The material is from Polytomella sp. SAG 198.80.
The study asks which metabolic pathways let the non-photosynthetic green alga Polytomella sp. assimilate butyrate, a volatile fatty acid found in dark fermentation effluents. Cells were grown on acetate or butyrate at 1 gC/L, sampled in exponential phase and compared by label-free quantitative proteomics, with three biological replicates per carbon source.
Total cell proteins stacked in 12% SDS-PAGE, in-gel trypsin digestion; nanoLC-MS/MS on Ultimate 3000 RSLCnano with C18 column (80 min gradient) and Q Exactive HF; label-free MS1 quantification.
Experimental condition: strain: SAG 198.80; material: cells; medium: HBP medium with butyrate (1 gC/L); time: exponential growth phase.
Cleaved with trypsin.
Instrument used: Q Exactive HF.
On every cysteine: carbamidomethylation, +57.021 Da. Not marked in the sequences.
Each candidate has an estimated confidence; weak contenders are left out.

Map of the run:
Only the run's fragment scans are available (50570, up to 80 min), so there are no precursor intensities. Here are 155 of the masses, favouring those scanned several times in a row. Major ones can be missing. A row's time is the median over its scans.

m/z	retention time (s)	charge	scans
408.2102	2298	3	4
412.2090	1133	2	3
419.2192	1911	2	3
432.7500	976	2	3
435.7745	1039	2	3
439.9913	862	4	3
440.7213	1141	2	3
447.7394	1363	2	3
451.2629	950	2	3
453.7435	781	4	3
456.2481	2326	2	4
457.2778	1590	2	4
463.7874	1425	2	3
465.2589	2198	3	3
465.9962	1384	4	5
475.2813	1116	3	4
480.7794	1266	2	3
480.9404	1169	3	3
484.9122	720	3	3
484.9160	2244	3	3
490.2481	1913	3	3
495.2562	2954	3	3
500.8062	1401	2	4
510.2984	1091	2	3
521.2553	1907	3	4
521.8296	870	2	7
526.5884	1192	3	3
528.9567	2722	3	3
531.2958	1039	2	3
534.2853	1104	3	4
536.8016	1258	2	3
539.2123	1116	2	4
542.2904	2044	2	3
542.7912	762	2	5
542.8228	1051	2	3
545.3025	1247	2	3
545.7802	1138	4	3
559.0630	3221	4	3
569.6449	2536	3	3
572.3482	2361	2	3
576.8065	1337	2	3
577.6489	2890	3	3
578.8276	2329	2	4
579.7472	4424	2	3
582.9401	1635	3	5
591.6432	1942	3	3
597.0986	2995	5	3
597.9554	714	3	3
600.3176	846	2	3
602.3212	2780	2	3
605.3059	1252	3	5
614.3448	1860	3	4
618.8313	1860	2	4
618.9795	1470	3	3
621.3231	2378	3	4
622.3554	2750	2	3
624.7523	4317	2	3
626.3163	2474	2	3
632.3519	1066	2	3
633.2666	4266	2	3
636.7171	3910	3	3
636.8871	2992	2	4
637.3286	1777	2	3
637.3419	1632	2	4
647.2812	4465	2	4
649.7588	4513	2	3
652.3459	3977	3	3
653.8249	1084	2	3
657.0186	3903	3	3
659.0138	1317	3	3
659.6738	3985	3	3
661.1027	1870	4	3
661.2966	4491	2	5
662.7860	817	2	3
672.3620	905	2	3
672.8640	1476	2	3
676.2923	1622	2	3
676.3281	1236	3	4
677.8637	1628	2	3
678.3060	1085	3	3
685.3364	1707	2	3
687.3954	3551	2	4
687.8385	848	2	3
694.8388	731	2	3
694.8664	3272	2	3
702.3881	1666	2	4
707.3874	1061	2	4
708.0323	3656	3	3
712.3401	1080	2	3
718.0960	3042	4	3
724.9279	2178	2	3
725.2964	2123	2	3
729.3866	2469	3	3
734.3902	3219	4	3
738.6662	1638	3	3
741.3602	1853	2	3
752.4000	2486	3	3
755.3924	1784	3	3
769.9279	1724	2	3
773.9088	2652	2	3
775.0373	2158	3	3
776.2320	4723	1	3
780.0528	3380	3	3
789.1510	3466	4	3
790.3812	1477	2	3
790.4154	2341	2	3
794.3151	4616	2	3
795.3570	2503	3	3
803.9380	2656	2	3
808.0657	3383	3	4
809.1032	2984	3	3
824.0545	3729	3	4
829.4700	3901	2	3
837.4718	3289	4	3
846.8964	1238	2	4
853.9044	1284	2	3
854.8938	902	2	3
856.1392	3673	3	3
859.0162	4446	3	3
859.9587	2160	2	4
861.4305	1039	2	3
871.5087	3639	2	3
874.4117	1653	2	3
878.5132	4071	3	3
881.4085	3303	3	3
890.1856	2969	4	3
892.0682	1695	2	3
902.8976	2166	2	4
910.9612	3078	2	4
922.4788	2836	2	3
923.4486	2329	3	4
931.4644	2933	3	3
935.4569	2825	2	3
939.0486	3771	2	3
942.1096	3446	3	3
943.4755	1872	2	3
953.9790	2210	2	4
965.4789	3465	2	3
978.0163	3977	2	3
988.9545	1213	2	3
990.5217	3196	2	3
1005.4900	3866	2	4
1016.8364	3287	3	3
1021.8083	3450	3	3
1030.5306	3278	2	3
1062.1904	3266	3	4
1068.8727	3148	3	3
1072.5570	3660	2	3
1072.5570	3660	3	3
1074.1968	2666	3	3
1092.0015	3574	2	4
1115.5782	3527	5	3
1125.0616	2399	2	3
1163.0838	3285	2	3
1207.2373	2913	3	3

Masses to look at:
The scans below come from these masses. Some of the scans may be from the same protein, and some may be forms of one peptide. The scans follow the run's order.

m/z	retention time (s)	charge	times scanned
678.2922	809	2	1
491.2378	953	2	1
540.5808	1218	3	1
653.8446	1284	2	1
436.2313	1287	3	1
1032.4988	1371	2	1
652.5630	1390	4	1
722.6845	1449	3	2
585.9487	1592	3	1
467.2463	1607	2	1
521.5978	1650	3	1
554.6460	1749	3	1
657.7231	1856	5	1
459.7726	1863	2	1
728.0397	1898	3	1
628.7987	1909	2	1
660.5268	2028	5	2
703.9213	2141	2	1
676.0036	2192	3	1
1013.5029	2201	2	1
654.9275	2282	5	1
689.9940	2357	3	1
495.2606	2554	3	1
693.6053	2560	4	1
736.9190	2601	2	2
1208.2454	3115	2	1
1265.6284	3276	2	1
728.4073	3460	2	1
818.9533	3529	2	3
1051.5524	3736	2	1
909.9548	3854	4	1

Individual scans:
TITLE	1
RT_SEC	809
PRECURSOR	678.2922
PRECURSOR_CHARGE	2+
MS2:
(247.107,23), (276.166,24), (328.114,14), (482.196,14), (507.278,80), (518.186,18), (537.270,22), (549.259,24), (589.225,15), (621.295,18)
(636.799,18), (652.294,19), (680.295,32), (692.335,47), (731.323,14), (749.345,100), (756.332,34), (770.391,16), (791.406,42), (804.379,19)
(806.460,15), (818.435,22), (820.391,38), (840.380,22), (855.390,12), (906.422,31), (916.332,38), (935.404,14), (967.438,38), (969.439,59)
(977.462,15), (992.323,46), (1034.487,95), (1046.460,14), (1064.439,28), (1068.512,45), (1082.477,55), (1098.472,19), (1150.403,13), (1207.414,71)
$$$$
What each peak is: 537.27 = y4; 652.29 = y5; 749.35 = y6; 820.39 = y7; 935.40 = y8; 1064.44 = y9; 731.32 = y6-18; 1046.46 = y9-18; 518.19 = b4-18; 589.23 = b5-18; 916.33 = b8-18; 328.11 = int(PDD)
Best candidate: QYEDAPDDFQK [near certain]
Source protein: Peroxin-19 (PPAR00522_LOCUS22129, A0A7S0VN39, Polytomella parva)

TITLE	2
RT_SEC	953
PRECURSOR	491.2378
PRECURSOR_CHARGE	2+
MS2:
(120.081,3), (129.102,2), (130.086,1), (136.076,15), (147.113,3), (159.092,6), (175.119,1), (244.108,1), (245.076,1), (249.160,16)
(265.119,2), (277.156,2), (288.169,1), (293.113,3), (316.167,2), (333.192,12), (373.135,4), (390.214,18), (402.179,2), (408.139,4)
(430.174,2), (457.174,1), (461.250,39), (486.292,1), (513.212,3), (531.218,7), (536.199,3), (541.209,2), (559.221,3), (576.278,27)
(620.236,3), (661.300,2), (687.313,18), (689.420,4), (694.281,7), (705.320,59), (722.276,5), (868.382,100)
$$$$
What each peak is: 175.12 = y1; 576.28 = y6; 705.32 = y7; 868.38 = y8; 277.16 = b2; 687.31 = y7-18; 249.16 = a2; 265.12 = int(YE-28); 293.11 = int(YE); 136.08 = immonium Y
Best candidate: LYEEAGSGR [toss-up]
Source protein: Protein RFT1 homolog (PPAR00522_LOCUS3339, A0A7S0URA6, Polytomella parva), if the peptide is right

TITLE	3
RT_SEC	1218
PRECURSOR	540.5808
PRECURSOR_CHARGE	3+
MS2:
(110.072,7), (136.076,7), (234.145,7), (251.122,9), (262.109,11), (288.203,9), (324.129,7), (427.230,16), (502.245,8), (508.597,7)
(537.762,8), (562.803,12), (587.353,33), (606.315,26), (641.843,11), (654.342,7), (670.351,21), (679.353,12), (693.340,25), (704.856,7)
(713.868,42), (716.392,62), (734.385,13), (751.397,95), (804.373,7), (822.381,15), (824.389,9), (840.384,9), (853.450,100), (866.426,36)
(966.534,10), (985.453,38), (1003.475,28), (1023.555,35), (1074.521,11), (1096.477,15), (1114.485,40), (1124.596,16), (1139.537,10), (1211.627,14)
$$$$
What each peak is: 234.15 = y2; 606.32 = y5; 693.34 = y6; 822.38 = y7; 985.45 = y8; 1114.49 = y9; 804.37 = y7-18; 1096.48 = y9-18; 251.12 = a2; 136.08 = immonium Y
Best candidate: MFNIEYESEDKSK [near certain]
Source protein: proline--tRNA ligase (PPAR00522_LOCUS13605, A0A7S0V630, Polytomella parva)

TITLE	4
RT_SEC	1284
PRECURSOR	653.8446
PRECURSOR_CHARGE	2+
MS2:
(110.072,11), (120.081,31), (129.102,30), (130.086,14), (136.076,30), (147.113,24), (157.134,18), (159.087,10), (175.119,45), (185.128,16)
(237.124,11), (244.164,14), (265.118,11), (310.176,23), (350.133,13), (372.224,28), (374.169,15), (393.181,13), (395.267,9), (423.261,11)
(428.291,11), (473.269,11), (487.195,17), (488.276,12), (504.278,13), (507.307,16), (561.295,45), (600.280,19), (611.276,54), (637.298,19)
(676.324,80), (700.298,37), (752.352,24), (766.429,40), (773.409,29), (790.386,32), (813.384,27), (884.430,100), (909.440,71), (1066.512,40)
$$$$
What each peak is: 147.11 = y1; 310.18 = y2; 423.26 = y3; 909.44 = y7; 185.13 = b2; 884.43 = b8; 129.10 = y1-18; 130.09 = y1-17; 157.13 = a2; 350.13 = int(SFD); 487.20 = int(HSFD); 110.07 = immonium H; 120.08 = immonium F; 136.08 = immonium Y
Best candidate: AIVNHSFDLYK [near certain]
Source protein: inorganic diphosphatase (PPAR00522_LOCUS17144, A0A7S0YRN4, Polytomella parva)

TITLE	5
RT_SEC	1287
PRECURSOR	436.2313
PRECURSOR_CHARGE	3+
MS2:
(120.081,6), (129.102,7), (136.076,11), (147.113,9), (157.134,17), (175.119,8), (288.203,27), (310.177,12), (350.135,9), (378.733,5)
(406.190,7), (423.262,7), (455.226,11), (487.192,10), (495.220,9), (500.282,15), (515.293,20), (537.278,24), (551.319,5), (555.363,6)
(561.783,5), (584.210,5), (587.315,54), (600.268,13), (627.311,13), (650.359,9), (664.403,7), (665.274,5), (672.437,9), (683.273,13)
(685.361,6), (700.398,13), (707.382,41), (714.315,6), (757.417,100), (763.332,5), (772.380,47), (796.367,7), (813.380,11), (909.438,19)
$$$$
Same neutral mass as scan 4, at another charge and at about the same time. Recurring here: that scan's y1, y2, y3 and y7.
What each peak is: 147.11 = y1; 310.18 = y2; 423.26 = y3; 685.36 = y5; 772.38 = y6; 909.44 = y7; 455.23 = y7^2+; 561.78 = y9^2+; 129.10 = y1-18; 157.13 = a2; 350.14 = int(SFD); 487.19 = int(HSFD); 120.08 = immonium F; 136.08 = immonium Y
Best candidate: AIVNHSFDLYK [near certain]
Source protein: inorganic diphosphatase (PPAR00522_LOCUS17144, A0A7S0YRN4, Polytomella parva)

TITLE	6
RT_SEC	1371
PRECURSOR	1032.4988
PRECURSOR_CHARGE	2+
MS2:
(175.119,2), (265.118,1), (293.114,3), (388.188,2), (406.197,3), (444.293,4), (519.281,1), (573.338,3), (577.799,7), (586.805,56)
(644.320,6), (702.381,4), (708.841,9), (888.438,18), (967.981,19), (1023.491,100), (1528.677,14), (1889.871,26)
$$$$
What each peak is: 175.12 = y1; 444.29 = y4; 573.34 = y5; 702.38 = y6; 888.44 = y8; 586.81 = y10^2+; 644.32 = y11^2+; 708.84 = y12^2+; 967.98 = y16^2+; 293.11 = b2; 406.20 = b3; 519.28 = b4; 1889.87 = b16; 577.80 = y10-18^2+; 1528.68 = y13-17; 388.19 = b3-18; 265.12 = a2; 1023.49 = precursor-18^2+
Best candidate: EYLLEEDQRGEEEVVAR [near certain]
Source protein: H(+)-exporting diphosphatase (PPAR00522_LOCUS9440, A0A6U0VPJ2, Polytomella parva)

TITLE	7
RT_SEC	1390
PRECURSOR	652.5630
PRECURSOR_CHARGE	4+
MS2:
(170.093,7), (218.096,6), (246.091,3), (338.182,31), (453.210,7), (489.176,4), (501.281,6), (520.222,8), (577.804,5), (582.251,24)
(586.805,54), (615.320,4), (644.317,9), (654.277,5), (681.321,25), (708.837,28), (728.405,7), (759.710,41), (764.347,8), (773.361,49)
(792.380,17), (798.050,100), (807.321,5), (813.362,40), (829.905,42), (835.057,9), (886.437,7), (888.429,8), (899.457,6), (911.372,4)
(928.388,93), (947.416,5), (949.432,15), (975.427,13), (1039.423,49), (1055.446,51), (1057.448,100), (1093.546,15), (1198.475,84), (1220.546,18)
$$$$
Compared with scan 6, this peptide measures about 543.24 Da heavier. The peaks in common include scan 6's y8, y10^2+, y11^2+ and y12^2+. Shifted by that mass: that scan's b3 to 949.43 (b8 here).
What each peak is: 888.43 = y8; 586.81 = y10^2+; 644.32 = y11^2+; 708.84 = y12^2+; 773.36 = y13^2+; 829.91 = y14^2+; 886.44 = y15^2+; 759.71 = y19^3+; 798.05 = y20^3+; 949.43 = b8; 577.80 = y10-18^2+; 764.35 = y13-18^2+
Best candidate: SQN[Deamidated]GREYLLEEDQRGEEEVVAR [likely]
Source protein: H(+)-exporting diphosphatase (PPAR00522_LOCUS9440, A0A6U0VPJ2, Polytomella parva), if the peptide is right

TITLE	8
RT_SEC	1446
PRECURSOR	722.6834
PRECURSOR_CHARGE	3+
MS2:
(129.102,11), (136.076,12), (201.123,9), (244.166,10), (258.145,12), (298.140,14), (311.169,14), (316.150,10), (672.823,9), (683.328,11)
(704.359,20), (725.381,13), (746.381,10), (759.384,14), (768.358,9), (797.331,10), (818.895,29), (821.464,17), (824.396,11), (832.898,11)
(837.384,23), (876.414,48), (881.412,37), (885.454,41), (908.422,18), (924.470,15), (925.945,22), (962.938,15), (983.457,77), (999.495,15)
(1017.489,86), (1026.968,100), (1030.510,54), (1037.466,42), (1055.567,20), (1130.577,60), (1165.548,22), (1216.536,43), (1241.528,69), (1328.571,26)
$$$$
What each peak is: 725.38 = y6; 924.47 = y8; 818.90 = y13^2+; 876.41 = y14^2+; 925.95 = y15^2+; 983.46 = y16^2+; 1026.97 = y17^2+; 201.12 = b2; 316.15 = b3; 129.10 = y1-18; 258.15 = y2-17; 298.14 = b3-18; 136.08 = immonium Y
Best candidate: LSDVDYTRYEAQYTSVQK [very likely]
Source protein: Peroxin-19 (PPAR00522_LOCUS22129, A0A7S0VN39, Polytomella parva)

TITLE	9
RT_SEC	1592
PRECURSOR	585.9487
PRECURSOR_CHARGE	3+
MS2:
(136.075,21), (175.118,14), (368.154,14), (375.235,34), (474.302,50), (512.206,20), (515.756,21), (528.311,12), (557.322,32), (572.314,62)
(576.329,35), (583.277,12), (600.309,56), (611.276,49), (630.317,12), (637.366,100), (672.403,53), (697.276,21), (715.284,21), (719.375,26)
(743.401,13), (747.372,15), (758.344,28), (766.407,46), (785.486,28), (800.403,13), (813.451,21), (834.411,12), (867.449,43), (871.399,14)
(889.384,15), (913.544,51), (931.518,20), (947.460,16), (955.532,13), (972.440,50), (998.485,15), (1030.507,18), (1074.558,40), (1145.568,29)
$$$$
What each peak is: 175.12 = y1; 375.24 = y3; 474.30 = y4; 637.37 = y5; 766.41 = y6; 867.45 = y7; 1145.57 = y9; 512.21 = b5; 611.28 = b6; 758.34 = b7; 889.38 = b8; 583.28 = a6; 136.08 = immonium Y
Best candidate: TGSEHVFMTEYVVTR [near certain]
Source protein: Mitogen-activated protein kinase (PPAR00522_LOCUS22806, A0A7S0YYC0, Polytomella parva)

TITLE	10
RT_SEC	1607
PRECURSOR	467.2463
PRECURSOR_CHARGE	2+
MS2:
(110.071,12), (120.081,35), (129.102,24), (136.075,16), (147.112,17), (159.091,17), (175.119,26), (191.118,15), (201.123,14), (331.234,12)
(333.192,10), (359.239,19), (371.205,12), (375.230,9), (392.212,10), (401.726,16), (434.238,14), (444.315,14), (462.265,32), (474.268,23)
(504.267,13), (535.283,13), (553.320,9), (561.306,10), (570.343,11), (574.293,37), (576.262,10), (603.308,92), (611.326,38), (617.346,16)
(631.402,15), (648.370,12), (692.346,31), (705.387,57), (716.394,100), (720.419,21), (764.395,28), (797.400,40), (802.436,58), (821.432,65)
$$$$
What each peak is: 147.11 = y1; 333.19 = y2; 434.24 = y3; 535.28 = y4; 648.37 = y5; 705.39 = y6; 802.44 = y7; 401.73 = y7^2+; 129.10 = y1-18; 159.09 = immonium W
Best candidate: MPGLTTWK [near certain]
Source protein: SAM-dependent MTase RsmB/NOP-type domain-containing protein (PPAR00522_LOCUS3653, A0A7S0URP6, Polytomella parva)

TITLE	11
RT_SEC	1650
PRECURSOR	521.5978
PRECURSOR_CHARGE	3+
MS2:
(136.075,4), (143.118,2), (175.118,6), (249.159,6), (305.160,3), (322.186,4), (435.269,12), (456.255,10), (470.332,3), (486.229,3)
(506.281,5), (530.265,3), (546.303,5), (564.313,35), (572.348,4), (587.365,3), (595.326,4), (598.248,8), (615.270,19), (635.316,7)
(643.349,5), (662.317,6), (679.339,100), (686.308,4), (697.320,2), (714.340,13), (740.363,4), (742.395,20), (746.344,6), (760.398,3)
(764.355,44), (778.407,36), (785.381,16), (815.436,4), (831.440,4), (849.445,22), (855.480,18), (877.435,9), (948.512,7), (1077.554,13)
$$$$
What each peak is: 175.12 = y1; 322.19 = y2; 435.27 = y3; 564.31 = y4; 679.34 = y5; 778.41 = y6; 849.45 = y7; 948.51 = y8; 1077.55 = y9; 486.23 = b4; 615.27 = b5; 714.34 = b6; 785.38 = b7; 305.16 = y2-17; 546.30 = y4-18; 662.32 = y5-17; 760.40 = y6-18; 831.44 = y7-18; 598.25 = b5-17
Best candidate: NENKEVAVDELFR [near certain]
Source protein: inorganic diphosphatase (PPAR00522_LOCUS17144, A0A7S0YRN4, Polytomella parva)

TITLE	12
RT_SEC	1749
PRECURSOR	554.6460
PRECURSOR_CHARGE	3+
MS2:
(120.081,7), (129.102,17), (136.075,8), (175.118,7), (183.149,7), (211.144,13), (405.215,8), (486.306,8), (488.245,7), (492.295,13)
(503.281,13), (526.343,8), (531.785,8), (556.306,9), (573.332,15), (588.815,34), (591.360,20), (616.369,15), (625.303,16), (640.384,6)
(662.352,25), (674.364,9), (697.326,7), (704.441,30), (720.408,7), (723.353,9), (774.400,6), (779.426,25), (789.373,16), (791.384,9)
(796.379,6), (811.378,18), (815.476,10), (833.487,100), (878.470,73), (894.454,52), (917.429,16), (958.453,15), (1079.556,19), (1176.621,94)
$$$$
What each peak is: 503.28 = y4; 616.37 = y5; 779.43 = y6; 894.45 = y7; 1176.62 = y10; 588.82 = y10^2+; 662.35 = y11^2+; 486.31 = b4; 640.38 = b6; 129.10 = y1-18; 183.15 = int(PL-28); 211.14 = int(PL); 120.08 = immonium F; 136.08 = immonium Y
Best candidate: KPLFPGKDYLDQLK [near certain]
Source protein: Mitogen-activated protein kinase (PPAR00522_LOCUS22806, A0A7S0YYC0, Polytomella parva)

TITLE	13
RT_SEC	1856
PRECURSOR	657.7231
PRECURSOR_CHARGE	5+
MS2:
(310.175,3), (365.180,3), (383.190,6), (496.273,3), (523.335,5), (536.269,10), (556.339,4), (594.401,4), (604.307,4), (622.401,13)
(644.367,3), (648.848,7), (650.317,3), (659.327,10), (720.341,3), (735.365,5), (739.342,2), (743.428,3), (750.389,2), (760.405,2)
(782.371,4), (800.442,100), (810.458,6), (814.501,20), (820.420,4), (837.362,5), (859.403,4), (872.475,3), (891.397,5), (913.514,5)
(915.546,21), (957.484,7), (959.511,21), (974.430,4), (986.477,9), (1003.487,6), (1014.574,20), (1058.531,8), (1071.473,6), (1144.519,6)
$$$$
What each peak is: 310.18 = y2; 536.27 = y4; 837.36 = y7; 974.43 = y8; 1144.52 = y10; 986.48 = y18^2+; 523.34 = b5; 622.40 = b6; 810.46 = b8; 957.48 = b9
Best candidate: VRPIGVMGM[Oxidation]LDQGEGDDKLIAVHADDPEYK [likely]; or VRPIGVM[Oxidation]GMLDQGEGDDKLIAVHADDPEYK [long shot]
Source protein: inorganic diphosphatase (PPAR00522_LOCUS17144, A0A7S0YRN4, Polytomella parva)

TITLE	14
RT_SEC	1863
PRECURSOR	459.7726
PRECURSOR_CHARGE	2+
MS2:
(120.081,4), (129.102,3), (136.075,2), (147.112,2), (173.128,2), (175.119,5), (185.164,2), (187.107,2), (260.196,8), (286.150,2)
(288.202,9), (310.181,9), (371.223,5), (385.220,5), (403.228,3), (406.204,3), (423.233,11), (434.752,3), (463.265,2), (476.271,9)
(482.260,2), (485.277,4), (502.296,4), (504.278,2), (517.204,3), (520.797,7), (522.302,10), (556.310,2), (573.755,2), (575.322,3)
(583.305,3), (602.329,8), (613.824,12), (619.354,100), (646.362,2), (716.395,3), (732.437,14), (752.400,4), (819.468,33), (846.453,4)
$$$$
What each peak is: 175.12 = y1; 423.23 = y3; 522.30 = y4; 619.35 = y5; 310.18 = y5^2+; 732.44 = y6; 819.47 = y7; 187.11 = b2; 406.20 = y3-17; 602.33 = y5-17; 120.08 = immonium F
Best candidate: VSLPVTFR [near certain]
Source protein: SAM-dependent MTase RsmB/NOP-type domain-containing protein (PPAR00522_LOCUS3653, A0A7S0URP6, Polytomella parva)

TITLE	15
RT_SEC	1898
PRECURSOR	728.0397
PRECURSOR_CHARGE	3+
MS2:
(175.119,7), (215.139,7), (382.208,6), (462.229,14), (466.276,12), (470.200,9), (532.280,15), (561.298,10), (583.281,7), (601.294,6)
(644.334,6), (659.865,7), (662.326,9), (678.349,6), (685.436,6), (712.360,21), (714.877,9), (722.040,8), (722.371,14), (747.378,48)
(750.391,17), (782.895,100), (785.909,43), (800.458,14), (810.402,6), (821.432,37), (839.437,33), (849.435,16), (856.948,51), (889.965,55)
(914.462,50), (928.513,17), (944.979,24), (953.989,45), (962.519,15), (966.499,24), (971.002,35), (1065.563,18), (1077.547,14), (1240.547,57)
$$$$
What each peak is: 175.12 = y1; 466.28 = y3; 678.35 = y5; 532.28 = y9^2+; 662.33 = y11^2+; 747.38 = y13^2+; 782.90 = y14^2+; 839.44 = y15^2+; 889.97 = y16^2+; 953.99 = y17^2+; 944.98 = y17-18^2+; 601.29 = b5-17; 722.04 = precursor-18^3+; 215.14 = int(TI); 722.37 = precursor-18^3+ iso1
Best candidate: QFQTIAGLMEGTARPDYKR [near certain]
Source protein: H(+)-exporting diphosphatase (PPAR00522_LOCUS9440, A0A6U0VPJ2, Polytomella parva)

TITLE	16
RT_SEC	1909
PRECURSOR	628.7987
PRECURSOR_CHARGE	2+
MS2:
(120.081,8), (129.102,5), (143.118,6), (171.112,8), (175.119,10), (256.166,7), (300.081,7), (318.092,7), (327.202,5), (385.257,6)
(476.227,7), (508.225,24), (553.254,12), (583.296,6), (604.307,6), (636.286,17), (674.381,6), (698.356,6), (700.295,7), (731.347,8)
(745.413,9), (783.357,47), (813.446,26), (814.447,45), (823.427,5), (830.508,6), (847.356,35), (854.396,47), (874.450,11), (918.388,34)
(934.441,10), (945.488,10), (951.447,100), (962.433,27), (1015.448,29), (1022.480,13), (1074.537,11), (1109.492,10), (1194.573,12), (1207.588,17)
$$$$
What each peak is: 175.12 = y1; 553.25 = y4; 700.30 = y5; 847.36 = y6; 918.39 = y7; 1015.45 = y8; 508.23 = y8^2+; 171.11 = b2; 636.29 = y5-64; 783.36 = y6-64; 854.40 = y7-64; 951.45 = y8-64; 476.23 = y8-64^2+; 1022.48 = y9-64; 143.12 = a2; 120.08 = immonium F
Best candidate: GIAPAFM[Oxidation]CAFR [near certain]
Source protein: H(+)-exporting diphosphatase (PPAR00522_LOCUS9440, A0A6U0VPJ2, Polytomella parva)

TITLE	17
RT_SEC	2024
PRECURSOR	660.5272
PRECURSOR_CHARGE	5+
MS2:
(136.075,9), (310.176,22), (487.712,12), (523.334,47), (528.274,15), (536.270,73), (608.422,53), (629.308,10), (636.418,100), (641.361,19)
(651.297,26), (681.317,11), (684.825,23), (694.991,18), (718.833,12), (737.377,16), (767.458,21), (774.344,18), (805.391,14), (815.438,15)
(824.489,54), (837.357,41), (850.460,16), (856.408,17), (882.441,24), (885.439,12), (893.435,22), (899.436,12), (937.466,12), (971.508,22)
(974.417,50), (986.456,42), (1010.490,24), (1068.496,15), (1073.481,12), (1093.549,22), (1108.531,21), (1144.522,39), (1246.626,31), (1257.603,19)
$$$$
What each peak is: 310.18 = y2; 536.27 = y4; 651.30 = y5; 837.36 = y7; 974.42 = y8; 487.71 = y8^2+; 1073.48 = y9; 1144.52 = y10; 1257.60 = y11; 629.31 = y11^2+; 893.44 = y16^2+; 986.46 = y18^2+; 1010.49 = y28^3+; 636.42 = b6; 767.46 = b7; 824.49 = b8; 971.51 = b9; 856.41 = y15-17^2+; 608.42 = a6; 136.08 = immonium Y
Best candidate: VR[Methyl]PIGVMGM[Oxidation]LDQGEGDDKLIAVHADDPEYK [likely]
Source protein: inorganic diphosphatase (PPAR00522_LOCUS17144, A0A7S0YRN4, Polytomella parva), if the peptide is right

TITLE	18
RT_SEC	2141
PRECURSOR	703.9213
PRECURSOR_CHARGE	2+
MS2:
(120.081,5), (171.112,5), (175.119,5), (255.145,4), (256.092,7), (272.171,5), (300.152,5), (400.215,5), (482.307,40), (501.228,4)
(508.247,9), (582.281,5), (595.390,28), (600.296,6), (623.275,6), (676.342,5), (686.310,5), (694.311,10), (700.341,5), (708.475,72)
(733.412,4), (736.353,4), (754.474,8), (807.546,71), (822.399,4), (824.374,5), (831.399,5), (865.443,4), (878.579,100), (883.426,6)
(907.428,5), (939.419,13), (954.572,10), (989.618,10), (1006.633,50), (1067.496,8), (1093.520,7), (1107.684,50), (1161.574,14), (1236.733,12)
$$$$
What each peak is: 175.12 = y1; 272.17 = y2; 482.31 = y4; 595.39 = y5; 708.48 = y6; 807.55 = y7; 878.58 = y8; 1006.63 = y9; 1107.68 = y10; 1236.73 = y11; 171.11 = b2; 300.15 = b3; 600.30 = b6; 255.15 = y2-17; 989.62 = y9-17; 582.28 = b6-18; 400.22 = int(TQAV)
Best candidate: VAETQAVIIPIPR [near certain]
Source protein: proline--tRNA ligase (PPAR00522_LOCUS13605, A0A7S0V630, Polytomella parva)

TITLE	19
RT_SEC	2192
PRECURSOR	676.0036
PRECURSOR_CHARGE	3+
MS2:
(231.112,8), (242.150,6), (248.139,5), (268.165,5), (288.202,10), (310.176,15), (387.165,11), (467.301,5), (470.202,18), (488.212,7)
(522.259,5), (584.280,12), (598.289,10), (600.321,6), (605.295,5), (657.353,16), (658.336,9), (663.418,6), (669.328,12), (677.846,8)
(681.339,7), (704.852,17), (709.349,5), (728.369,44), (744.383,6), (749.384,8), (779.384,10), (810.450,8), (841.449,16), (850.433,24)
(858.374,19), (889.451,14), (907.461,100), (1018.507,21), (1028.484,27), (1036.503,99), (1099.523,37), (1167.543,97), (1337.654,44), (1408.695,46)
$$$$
Compared with scan 15, this peptide measures about 156.11 Da lighter. Shifted by that mass, divided by the ion's charge: scan 15's y3 to 310.18 (y2 here), y11^2+ to 584.28 (y10^2+ here), y13^2+ to 669.33 (y12^2+ here), y14^2+ to 704.85 (y13^2+ here).
What each peak is: 310.18 = y2; 522.26 = y4; 749.38 = y6; 850.43 = y7; 907.46 = y8; 1036.50 = y9; 1167.54 = y10; 584.28 = y10^2+; 1337.65 = y12; 669.33 = y12^2+; 1408.70 = y13; 704.85 = y13^2+; 889.45 = y8-18; 1018.51 = y9-18; 387.17 = b3-17; 488.21 = b4-17; 600.32 = b5-18; 728.37 = b7-18; 841.45 = b8-18; 744.38 = b14-17^2+; 248.14 = a2; 242.15 = int(IAG)
Best candidate: QFQTIAGLMEGTARPDYK [near certain]
Source protein: H(+)-exporting diphosphatase (PPAR00522_LOCUS9440, A0A6U0VPJ2, Polytomella parva)

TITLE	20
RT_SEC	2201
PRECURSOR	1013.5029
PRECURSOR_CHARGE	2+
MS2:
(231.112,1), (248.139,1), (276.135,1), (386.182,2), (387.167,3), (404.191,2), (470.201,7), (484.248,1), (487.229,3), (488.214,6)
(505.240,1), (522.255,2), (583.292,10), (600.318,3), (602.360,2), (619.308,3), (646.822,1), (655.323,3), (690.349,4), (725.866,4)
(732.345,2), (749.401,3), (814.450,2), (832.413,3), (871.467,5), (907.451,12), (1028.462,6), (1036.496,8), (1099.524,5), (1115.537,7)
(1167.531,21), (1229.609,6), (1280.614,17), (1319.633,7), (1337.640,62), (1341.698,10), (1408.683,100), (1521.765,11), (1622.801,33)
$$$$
Same neutral mass as scan 19, at another charge and at about the same time. Recurring here: scan 19's y4, y6, y8, y9, y10, y12 and y13.
What each peak is: 522.26 = y4; 749.40 = y6; 907.45 = y8; 1036.50 = y9; 1167.53 = y10; 1280.61 = y11; 1337.64 = y12; 1408.68 = y13; 1521.77 = y14; 1622.80 = y15; 276.14 = b2; 404.19 = b3; 505.24 = b4; 832.41 = y7-18; 1319.63 = y12-18; 386.18 = b3-18; 387.17 = b3-17; 487.23 = b4-18; 488.21 = b4-17; 600.32 = b5-18; 248.14 = a2
Best candidate: QFQTIAGLMEGTARPDYK [near certain]
Source protein: H(+)-exporting diphosphatase (PPAR00522_LOCUS9440, A0A6U0VPJ2, Polytomella parva)

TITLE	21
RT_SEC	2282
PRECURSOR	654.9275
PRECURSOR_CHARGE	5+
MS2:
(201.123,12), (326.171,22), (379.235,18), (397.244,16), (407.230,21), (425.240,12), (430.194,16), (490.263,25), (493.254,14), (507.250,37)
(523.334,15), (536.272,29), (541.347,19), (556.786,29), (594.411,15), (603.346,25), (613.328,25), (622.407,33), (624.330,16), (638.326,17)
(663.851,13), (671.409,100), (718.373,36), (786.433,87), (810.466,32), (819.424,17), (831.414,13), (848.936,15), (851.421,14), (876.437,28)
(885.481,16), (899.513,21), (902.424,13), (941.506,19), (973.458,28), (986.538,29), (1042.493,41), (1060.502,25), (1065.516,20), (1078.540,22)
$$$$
What each peak is: 536.27 = y4; 523.33 = b5; 622.41 = b6; 810.47 = b8; 941.51 = b9; 594.41 = a6
Best candidate: VRPIGVMGMLDQGEGDDKLIAVHADDPEYK as its M+2 isotope [toss-up]
Source protein: inorganic diphosphatase (PPAR00522_LOCUS17144, A0A7S0YRN4, Polytomella parva), if the peptide is right

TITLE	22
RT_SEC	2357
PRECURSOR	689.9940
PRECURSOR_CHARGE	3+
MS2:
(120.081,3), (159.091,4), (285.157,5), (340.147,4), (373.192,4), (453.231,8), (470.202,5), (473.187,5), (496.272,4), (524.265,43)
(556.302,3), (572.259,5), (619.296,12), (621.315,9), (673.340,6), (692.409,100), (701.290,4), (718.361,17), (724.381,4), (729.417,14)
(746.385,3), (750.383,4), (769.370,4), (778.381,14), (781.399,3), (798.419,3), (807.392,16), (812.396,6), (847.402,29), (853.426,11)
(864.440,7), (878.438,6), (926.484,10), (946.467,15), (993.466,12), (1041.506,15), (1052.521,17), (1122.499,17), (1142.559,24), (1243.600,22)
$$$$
What each peak is: 619.30 = y5; 718.36 = y6; 847.40 = y7; 946.47 = y8; 340.15 = b3; 453.23 = b4; 524.27 = b5; 621.32 = b6; 807.39 = b7; 878.44 = b8; 993.47 = b9; 1122.50 = b10; 496.27 = a5; 470.20 = int(PWAD); 473.19 = int(DEVE); 159.09 = immonium W
Best candidate: HMALAPWADEVEVEEDVK [near certain]
Source protein: proline--tRNA ligase (PPAR00522_LOCUS13605, A0A7S0V630, Polytomella parva)

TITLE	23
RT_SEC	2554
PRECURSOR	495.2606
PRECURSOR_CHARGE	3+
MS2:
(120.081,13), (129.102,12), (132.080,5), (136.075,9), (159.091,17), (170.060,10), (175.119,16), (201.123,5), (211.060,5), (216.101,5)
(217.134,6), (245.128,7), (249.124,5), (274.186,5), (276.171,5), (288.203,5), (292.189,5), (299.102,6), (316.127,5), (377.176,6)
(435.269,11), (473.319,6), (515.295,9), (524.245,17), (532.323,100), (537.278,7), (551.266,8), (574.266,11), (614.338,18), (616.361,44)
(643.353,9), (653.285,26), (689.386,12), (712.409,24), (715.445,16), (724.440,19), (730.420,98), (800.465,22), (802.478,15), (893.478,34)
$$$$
What each peak is: 175.12 = y1; 288.20 = y2; 435.27 = y3; 532.32 = y4; 730.42 = y6; 893.48 = y7; 316.13 = b2; 515.30 = y4-17; 712.41 = y6-18; 574.27 = b4-17; 217.13 = int(PF-28); 245.13 = int(PF); 276.17 = int(FK); 120.08 = immonium F; 136.08 = immonium Y; 159.09 = immonium W
Best candidate: WEFKYPTPFIR [near certain]
Source protein: proline--tRNA ligase (PPAR00522_LOCUS13605, A0A7S0V630, Polytomella parva)

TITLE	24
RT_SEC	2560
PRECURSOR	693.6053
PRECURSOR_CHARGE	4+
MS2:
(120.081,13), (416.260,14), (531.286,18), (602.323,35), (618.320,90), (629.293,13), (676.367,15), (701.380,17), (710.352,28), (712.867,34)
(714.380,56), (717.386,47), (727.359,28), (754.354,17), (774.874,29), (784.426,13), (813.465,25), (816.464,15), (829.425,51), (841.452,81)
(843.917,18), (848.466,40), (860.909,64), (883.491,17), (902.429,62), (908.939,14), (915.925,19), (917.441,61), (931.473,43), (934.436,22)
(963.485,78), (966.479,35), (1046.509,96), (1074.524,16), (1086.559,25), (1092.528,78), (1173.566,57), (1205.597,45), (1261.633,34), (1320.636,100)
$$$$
What each peak is: 416.26 = y3; 531.29 = y4; 618.32 = y5; 717.39 = y6; 931.47 = y8; 1046.51 = y9; 1261.63 = y11; 843.92 = y14^2+; 917.44 = y15^2+; 841.45 = b8; 908.94 = y15-17^2+; 676.37 = b7-18; 120.08 = immonium F
Best candidate: LVHSSLGFPFYVYSKDDVVSDQIR [near certain]
Source protein: Methyltransferase FkbM domain-containing protein (PPAR00522_LOCUS21327, A0A7S0VJY9, Polytomella parva)

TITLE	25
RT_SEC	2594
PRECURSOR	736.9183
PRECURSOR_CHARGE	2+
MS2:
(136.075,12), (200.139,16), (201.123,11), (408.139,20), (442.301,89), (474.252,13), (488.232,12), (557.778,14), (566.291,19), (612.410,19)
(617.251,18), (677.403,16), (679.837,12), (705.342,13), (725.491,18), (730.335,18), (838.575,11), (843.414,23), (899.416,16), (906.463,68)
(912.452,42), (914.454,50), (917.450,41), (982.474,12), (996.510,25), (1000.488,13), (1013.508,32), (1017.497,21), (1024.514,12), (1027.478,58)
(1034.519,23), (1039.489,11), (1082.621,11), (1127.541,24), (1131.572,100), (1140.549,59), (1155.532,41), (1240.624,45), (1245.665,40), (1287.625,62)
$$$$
What each peak is: 442.30 = y4; 612.41 = y6; 725.49 = y7; 838.58 = y8; 617.25 = b5-18; 730.34 = b6-18; 843.41 = b7-18; 914.45 = b8-18; 200.14 = a2; 408.14 = int(YED); 136.08 = immonium Y
Best candidate: QVYEDLLAVPVVK [very likely]
Source protein: proline--tRNA ligase (PPAR00522_LOCUS13605, A0A7S0V630, Polytomella parva)

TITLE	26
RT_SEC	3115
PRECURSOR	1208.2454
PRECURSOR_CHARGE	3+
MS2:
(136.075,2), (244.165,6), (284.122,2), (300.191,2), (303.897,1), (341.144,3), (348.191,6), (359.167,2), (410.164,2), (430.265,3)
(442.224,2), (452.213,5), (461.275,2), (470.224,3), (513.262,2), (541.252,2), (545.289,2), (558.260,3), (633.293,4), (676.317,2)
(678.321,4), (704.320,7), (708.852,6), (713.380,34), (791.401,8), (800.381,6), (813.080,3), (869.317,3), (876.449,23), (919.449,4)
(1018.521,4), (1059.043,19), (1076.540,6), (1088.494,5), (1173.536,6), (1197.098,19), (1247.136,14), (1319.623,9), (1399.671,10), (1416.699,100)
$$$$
What each peak is: no ion series assigned
Best candidate: unassigned

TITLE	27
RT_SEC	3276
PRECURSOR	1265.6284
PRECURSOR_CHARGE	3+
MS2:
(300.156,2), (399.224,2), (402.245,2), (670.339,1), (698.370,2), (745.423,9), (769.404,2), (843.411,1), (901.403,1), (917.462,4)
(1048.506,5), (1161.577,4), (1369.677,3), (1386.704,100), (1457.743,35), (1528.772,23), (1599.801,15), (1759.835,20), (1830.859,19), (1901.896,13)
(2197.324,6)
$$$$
What each peak is: no ion series assigned
Best candidate: no peptide assigned

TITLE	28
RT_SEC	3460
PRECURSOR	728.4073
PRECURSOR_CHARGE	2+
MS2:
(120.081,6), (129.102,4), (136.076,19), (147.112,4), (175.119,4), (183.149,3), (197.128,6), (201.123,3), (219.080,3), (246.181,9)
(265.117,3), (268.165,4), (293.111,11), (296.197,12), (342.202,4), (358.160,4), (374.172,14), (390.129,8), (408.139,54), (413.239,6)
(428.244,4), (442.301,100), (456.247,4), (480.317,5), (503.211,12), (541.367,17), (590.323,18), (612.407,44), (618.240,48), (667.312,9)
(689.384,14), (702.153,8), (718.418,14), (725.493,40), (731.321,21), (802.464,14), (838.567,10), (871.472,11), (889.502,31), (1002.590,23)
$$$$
Compared with scan 25, the neutral mass is about 17.02 Da lighter. Recurring here: scan 25's y4, y6, y7 and y8.
What each peak is: 147.11 = y1; 246.18 = y2; 442.30 = y4; 541.37 = y5; 612.41 = y6; 725.49 = y7; 838.57 = y8; 374.17 = b3; 503.21 = b4; 618.24 = b5; 731.32 = b6; 129.10 = y1-18; 197.13 = int(VP); 265.12 = int(YE-28); 268.17 = int(AVP); 293.11 = int(YE); 296.20 = int(VPV); 342.20 = int(DLL); 358.16 = int(EDL); 390.13 = int(YED-18); 408.14 = int(YED); 413.24 = int(DLLA); 136.08 = immonium Y
Best candidate: [Gln->pyro-Glu]-QVYEDLLAVPVVK [near certain]
Source protein: proline--tRNA ligase (PPAR00522_LOCUS13605, A0A7S0V630, Polytomella parva)

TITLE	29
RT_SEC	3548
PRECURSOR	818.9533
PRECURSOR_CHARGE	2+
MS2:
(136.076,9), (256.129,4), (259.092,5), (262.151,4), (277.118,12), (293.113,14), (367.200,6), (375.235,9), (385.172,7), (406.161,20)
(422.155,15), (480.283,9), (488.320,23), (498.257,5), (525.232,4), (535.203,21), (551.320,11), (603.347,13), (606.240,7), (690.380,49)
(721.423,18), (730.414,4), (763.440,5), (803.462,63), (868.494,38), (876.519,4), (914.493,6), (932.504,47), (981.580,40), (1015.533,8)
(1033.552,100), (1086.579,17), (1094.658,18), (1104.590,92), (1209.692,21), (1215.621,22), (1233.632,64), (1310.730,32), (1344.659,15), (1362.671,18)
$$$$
What each peak is: 367.20 = y3; 480.28 = y4; 551.32 = y5; 721.42 = y7; 868.49 = y8; 981.58 = y9; 1094.66 = y10; 1209.69 = y11; 1310.73 = y12; 256.13 = b3; 1086.58 = b11; 525.23 = b6-18; 385.17 = int(PATD); 498.26 = int(PATDI); 136.08 = immonium Y
Best candidate: TGPATDIIFGLALGYK [near certain]
Source protein: H(+)-exporting diphosphatase (PPAR00522_LOCUS9440, A0A6U0VPJ2, Polytomella parva)

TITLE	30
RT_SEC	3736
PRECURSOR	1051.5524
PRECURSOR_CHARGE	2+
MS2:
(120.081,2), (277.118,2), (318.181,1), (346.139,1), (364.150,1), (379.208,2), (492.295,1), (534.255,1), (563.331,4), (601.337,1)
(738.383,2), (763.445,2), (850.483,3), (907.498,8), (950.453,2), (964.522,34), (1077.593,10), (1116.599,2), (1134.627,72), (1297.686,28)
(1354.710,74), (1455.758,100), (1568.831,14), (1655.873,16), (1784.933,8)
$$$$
What each peak is: 379.21 = y3; 492.30 = y4; 563.33 = y5; 763.45 = y7; 850.48 = y8; 907.50 = y9; 964.52 = y10; 1077.59 = y11; 1134.63 = y12; 1297.69 = y13; 1354.71 = y14; 1455.76 = y15; 1568.83 = y16; 1655.87 = y17; 1784.93 = y18; 318.18 = b3; 534.26 = b5; 950.45 = b9-18; 277.12 = int(FE); 346.14 = int(FES-18); 364.15 = int(FES); 120.08 = immonium F
Best candidate: GLFESITGYGLGGSSIALFGR [near certain]
Source protein: H(+)-exporting diphosphatase (PPAR00522_LOCUS9440, A0A6U0VPJ2, Polytomella parva)

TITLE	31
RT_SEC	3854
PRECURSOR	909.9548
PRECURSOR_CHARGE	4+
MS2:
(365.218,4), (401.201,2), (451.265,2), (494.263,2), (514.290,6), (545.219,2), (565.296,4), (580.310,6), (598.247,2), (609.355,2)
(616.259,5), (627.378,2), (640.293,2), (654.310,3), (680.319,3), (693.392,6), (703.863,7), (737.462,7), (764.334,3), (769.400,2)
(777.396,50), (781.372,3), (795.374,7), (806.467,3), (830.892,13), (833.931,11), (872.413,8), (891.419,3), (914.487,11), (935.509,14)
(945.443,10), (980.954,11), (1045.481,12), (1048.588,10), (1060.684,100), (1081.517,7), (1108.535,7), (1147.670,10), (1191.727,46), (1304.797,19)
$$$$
What each peak is: 451.27 = y3; 580.31 = y4; 693.39 = y5; 806.47 = y6; 935.51 = y7; 1048.59 = y8; 1147.67 = y9; 795.37 = b13^2+; 830.89 = b14^2+; 945.44 = b16^2+; 980.95 = b17^2+; 654.31 = b17^3+; 1045.48 = b18^2+; 401.20 = b6-18^2+; 872.41 = b15-18^2+
Best candidate: SREFLWQEGHTAFATQAEAEAEVLEILELYR [very likely]
Source protein: proline--tRNA ligase (PPAR00522_LOCUS13605, A0A7S0V630, Polytomella parva)
Further peaks fit a co-eluting peptide: ADTILIMPIIPAAPLLR (2+, m/z 909.55): 737.46 = y7; 1060.68 = y10; 1191.73 = y11; 1304.80 = y12

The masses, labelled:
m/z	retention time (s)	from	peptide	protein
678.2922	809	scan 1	QYEDAPDDFQK	Peroxin-19 (A0A7S0VN39)
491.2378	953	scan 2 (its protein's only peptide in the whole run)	LYEEAGSGR (uncertain)	Protein RFT1 homolog (A0A7S0URA6), if the peptide is right (rests on one peptide)
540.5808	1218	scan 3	MFNIEYESEDKSK	proline--tRNA ligase (A0A7S0V630)
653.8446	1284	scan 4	AIVNHSFDLYK	inorganic diphosphatase (A0A7S0YRN4)
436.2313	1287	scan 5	AIVNHSFDLYK	inorganic diphosphatase (A0A7S0YRN4)
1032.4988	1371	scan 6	EYLLEEDQRGEEEVVAR	H(+)-exporting diphosphatase (A0A6U0VPJ2)
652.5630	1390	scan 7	SQN[Deamidated]GREYLLEEDQRGEEEVVAR (uncertain)	H(+)-exporting diphosphatase (A0A6U0VPJ2), if the peptide is right
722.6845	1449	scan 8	LSDVDYTRYEAQYTSVQK	Peroxin-19 (A0A7S0VN39)
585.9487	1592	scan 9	TGSEHVFMTEYVVTR	Mitogen-activated protein kinase (A0A7S0YYC0)
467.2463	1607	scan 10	MPGLTTWK	SAM-dependent MTase RsmB/NOP-type domain-containing protein (A0A7S0URP6)
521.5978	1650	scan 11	NENKEVAVDELFR	inorganic diphosphatase (A0A7S0YRN4)
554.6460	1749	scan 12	KPLFPGKDYLDQLK	Mitogen-activated protein kinase (A0A7S0YYC0)
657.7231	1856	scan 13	VRPIGVMGM[Oxidation]LDQGEGDDKLIAVHADDPEYK (site uncertain)	inorganic diphosphatase (A0A7S0YRN4)
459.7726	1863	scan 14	VSLPVTFR	SAM-dependent MTase RsmB/NOP-type domain-containing protein (A0A7S0URP6)
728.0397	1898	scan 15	QFQTIAGLMEGTARPDYKR	H(+)-exporting diphosphatase (A0A6U0VPJ2)
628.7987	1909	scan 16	GIAPAFM[Oxidation]CAFR	H(+)-exporting diphosphatase (A0A6U0VPJ2)
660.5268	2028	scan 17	VR[Methyl]PIGVMGM[Oxidation]LDQGEGDDKLIAVHADDPEYK (uncertain)	inorganic diphosphatase (A0A7S0YRN4), if the peptide is right
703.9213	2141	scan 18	VAETQAVIIPIPR	proline--tRNA ligase (A0A7S0V630)
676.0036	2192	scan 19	QFQTIAGLMEGTARPDYK	H(+)-exporting diphosphatase (A0A6U0VPJ2)
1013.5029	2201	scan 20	QFQTIAGLMEGTARPDYK	H(+)-exporting diphosphatase (A0A6U0VPJ2)
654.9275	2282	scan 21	VRPIGVMGMLDQGEGDDKLIAVHADDPEYK as its M+2 isotope (uncertain)	inorganic diphosphatase (A0A7S0YRN4), if the peptide is right
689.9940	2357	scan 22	HMALAPWADEVEVEEDVK	proline--tRNA ligase (A0A7S0V630)
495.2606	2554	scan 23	WEFKYPTPFIR	proline--tRNA ligase (A0A7S0V630)
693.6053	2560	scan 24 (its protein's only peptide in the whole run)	LVHSSLGFPFYVYSKDDVVSDQIR	Methyltransferase FkbM domain-containing protein (A0A7S0VJY9) (rests on one peptide)
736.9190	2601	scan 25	QVYEDLLAVPVVK	proline--tRNA ligase (A0A7S0V630)
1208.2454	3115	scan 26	not assigned	-
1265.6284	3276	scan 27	not assigned	-
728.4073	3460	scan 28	[Gln->pyro-Glu]-QVYEDLLAVPVVK	proline--tRNA ligase (A0A7S0V630)
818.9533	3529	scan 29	TGPATDIIFGLALGYK	H(+)-exporting diphosphatase (A0A6U0VPJ2)
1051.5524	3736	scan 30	GLFESITGYGLGGSSIALFGR	H(+)-exporting diphosphatase (A0A6U0VPJ2)
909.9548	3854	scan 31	SREFLWQEGHTAFATQAEAEAEVLEILELYR	proline--tRNA ligase (A0A7S0V630)

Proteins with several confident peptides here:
- Scans 1 and 8: 2 peptides of Peroxin-19 (PPAR00522_LOCUS22129, A0A7S0VN39, Polytomella parva). These scans cover residues 278-295 and 299-309 of its 347 residues.
- Scans 3, 18, 22, 23, 25, 28 and 31: 6 peptides of proline--tRNA ligase (PPAR00522_LOCUS13605, A0A7S0V630, Polytomella parva). These scans cover residues 199-253, 297-309, 343-355 and 484-501 of its 547 residues.
- Scans 4, 5, 11 and 13: 3 peptides of inorganic diphosphatase (PPAR00522_LOCUS17144, A0A7S0YRN4, Polytomella parva). These scans cover residues 95-124, 150-162 and 169-179 of its 193 residues. Scans 17 and 21 may belong here too.
- Scans 6, 15, 16, 19, 20, 29 and 30: 6 peptides of H(+)-exporting diphosphatase (PPAR00522_LOCUS9440, A0A6U0VPJ2, Polytomella parva). These scans cover residues 68-84, 179-189, 223-243, 447-462 and 618-636 of its 779 residues. Scan 7 may belong here too.
- Scans 9 and 12: 2 peptides of Mitogen-activated protein kinase (PPAR00522_LOCUS22806, A0A7S0YYC0, Polytomella parva). These scans cover residues 203-217 and 251-264 of its 383 residues.
- Scans 10 and 14: 2 peptides of SAM-dependent MTase RsmB/NOP-type domain-containing protein (PPAR00522_LOCUS3653, A0A7S0URP6, Polytomella parva). These scans cover residues 99-106 and 382-389 of its 438 residues.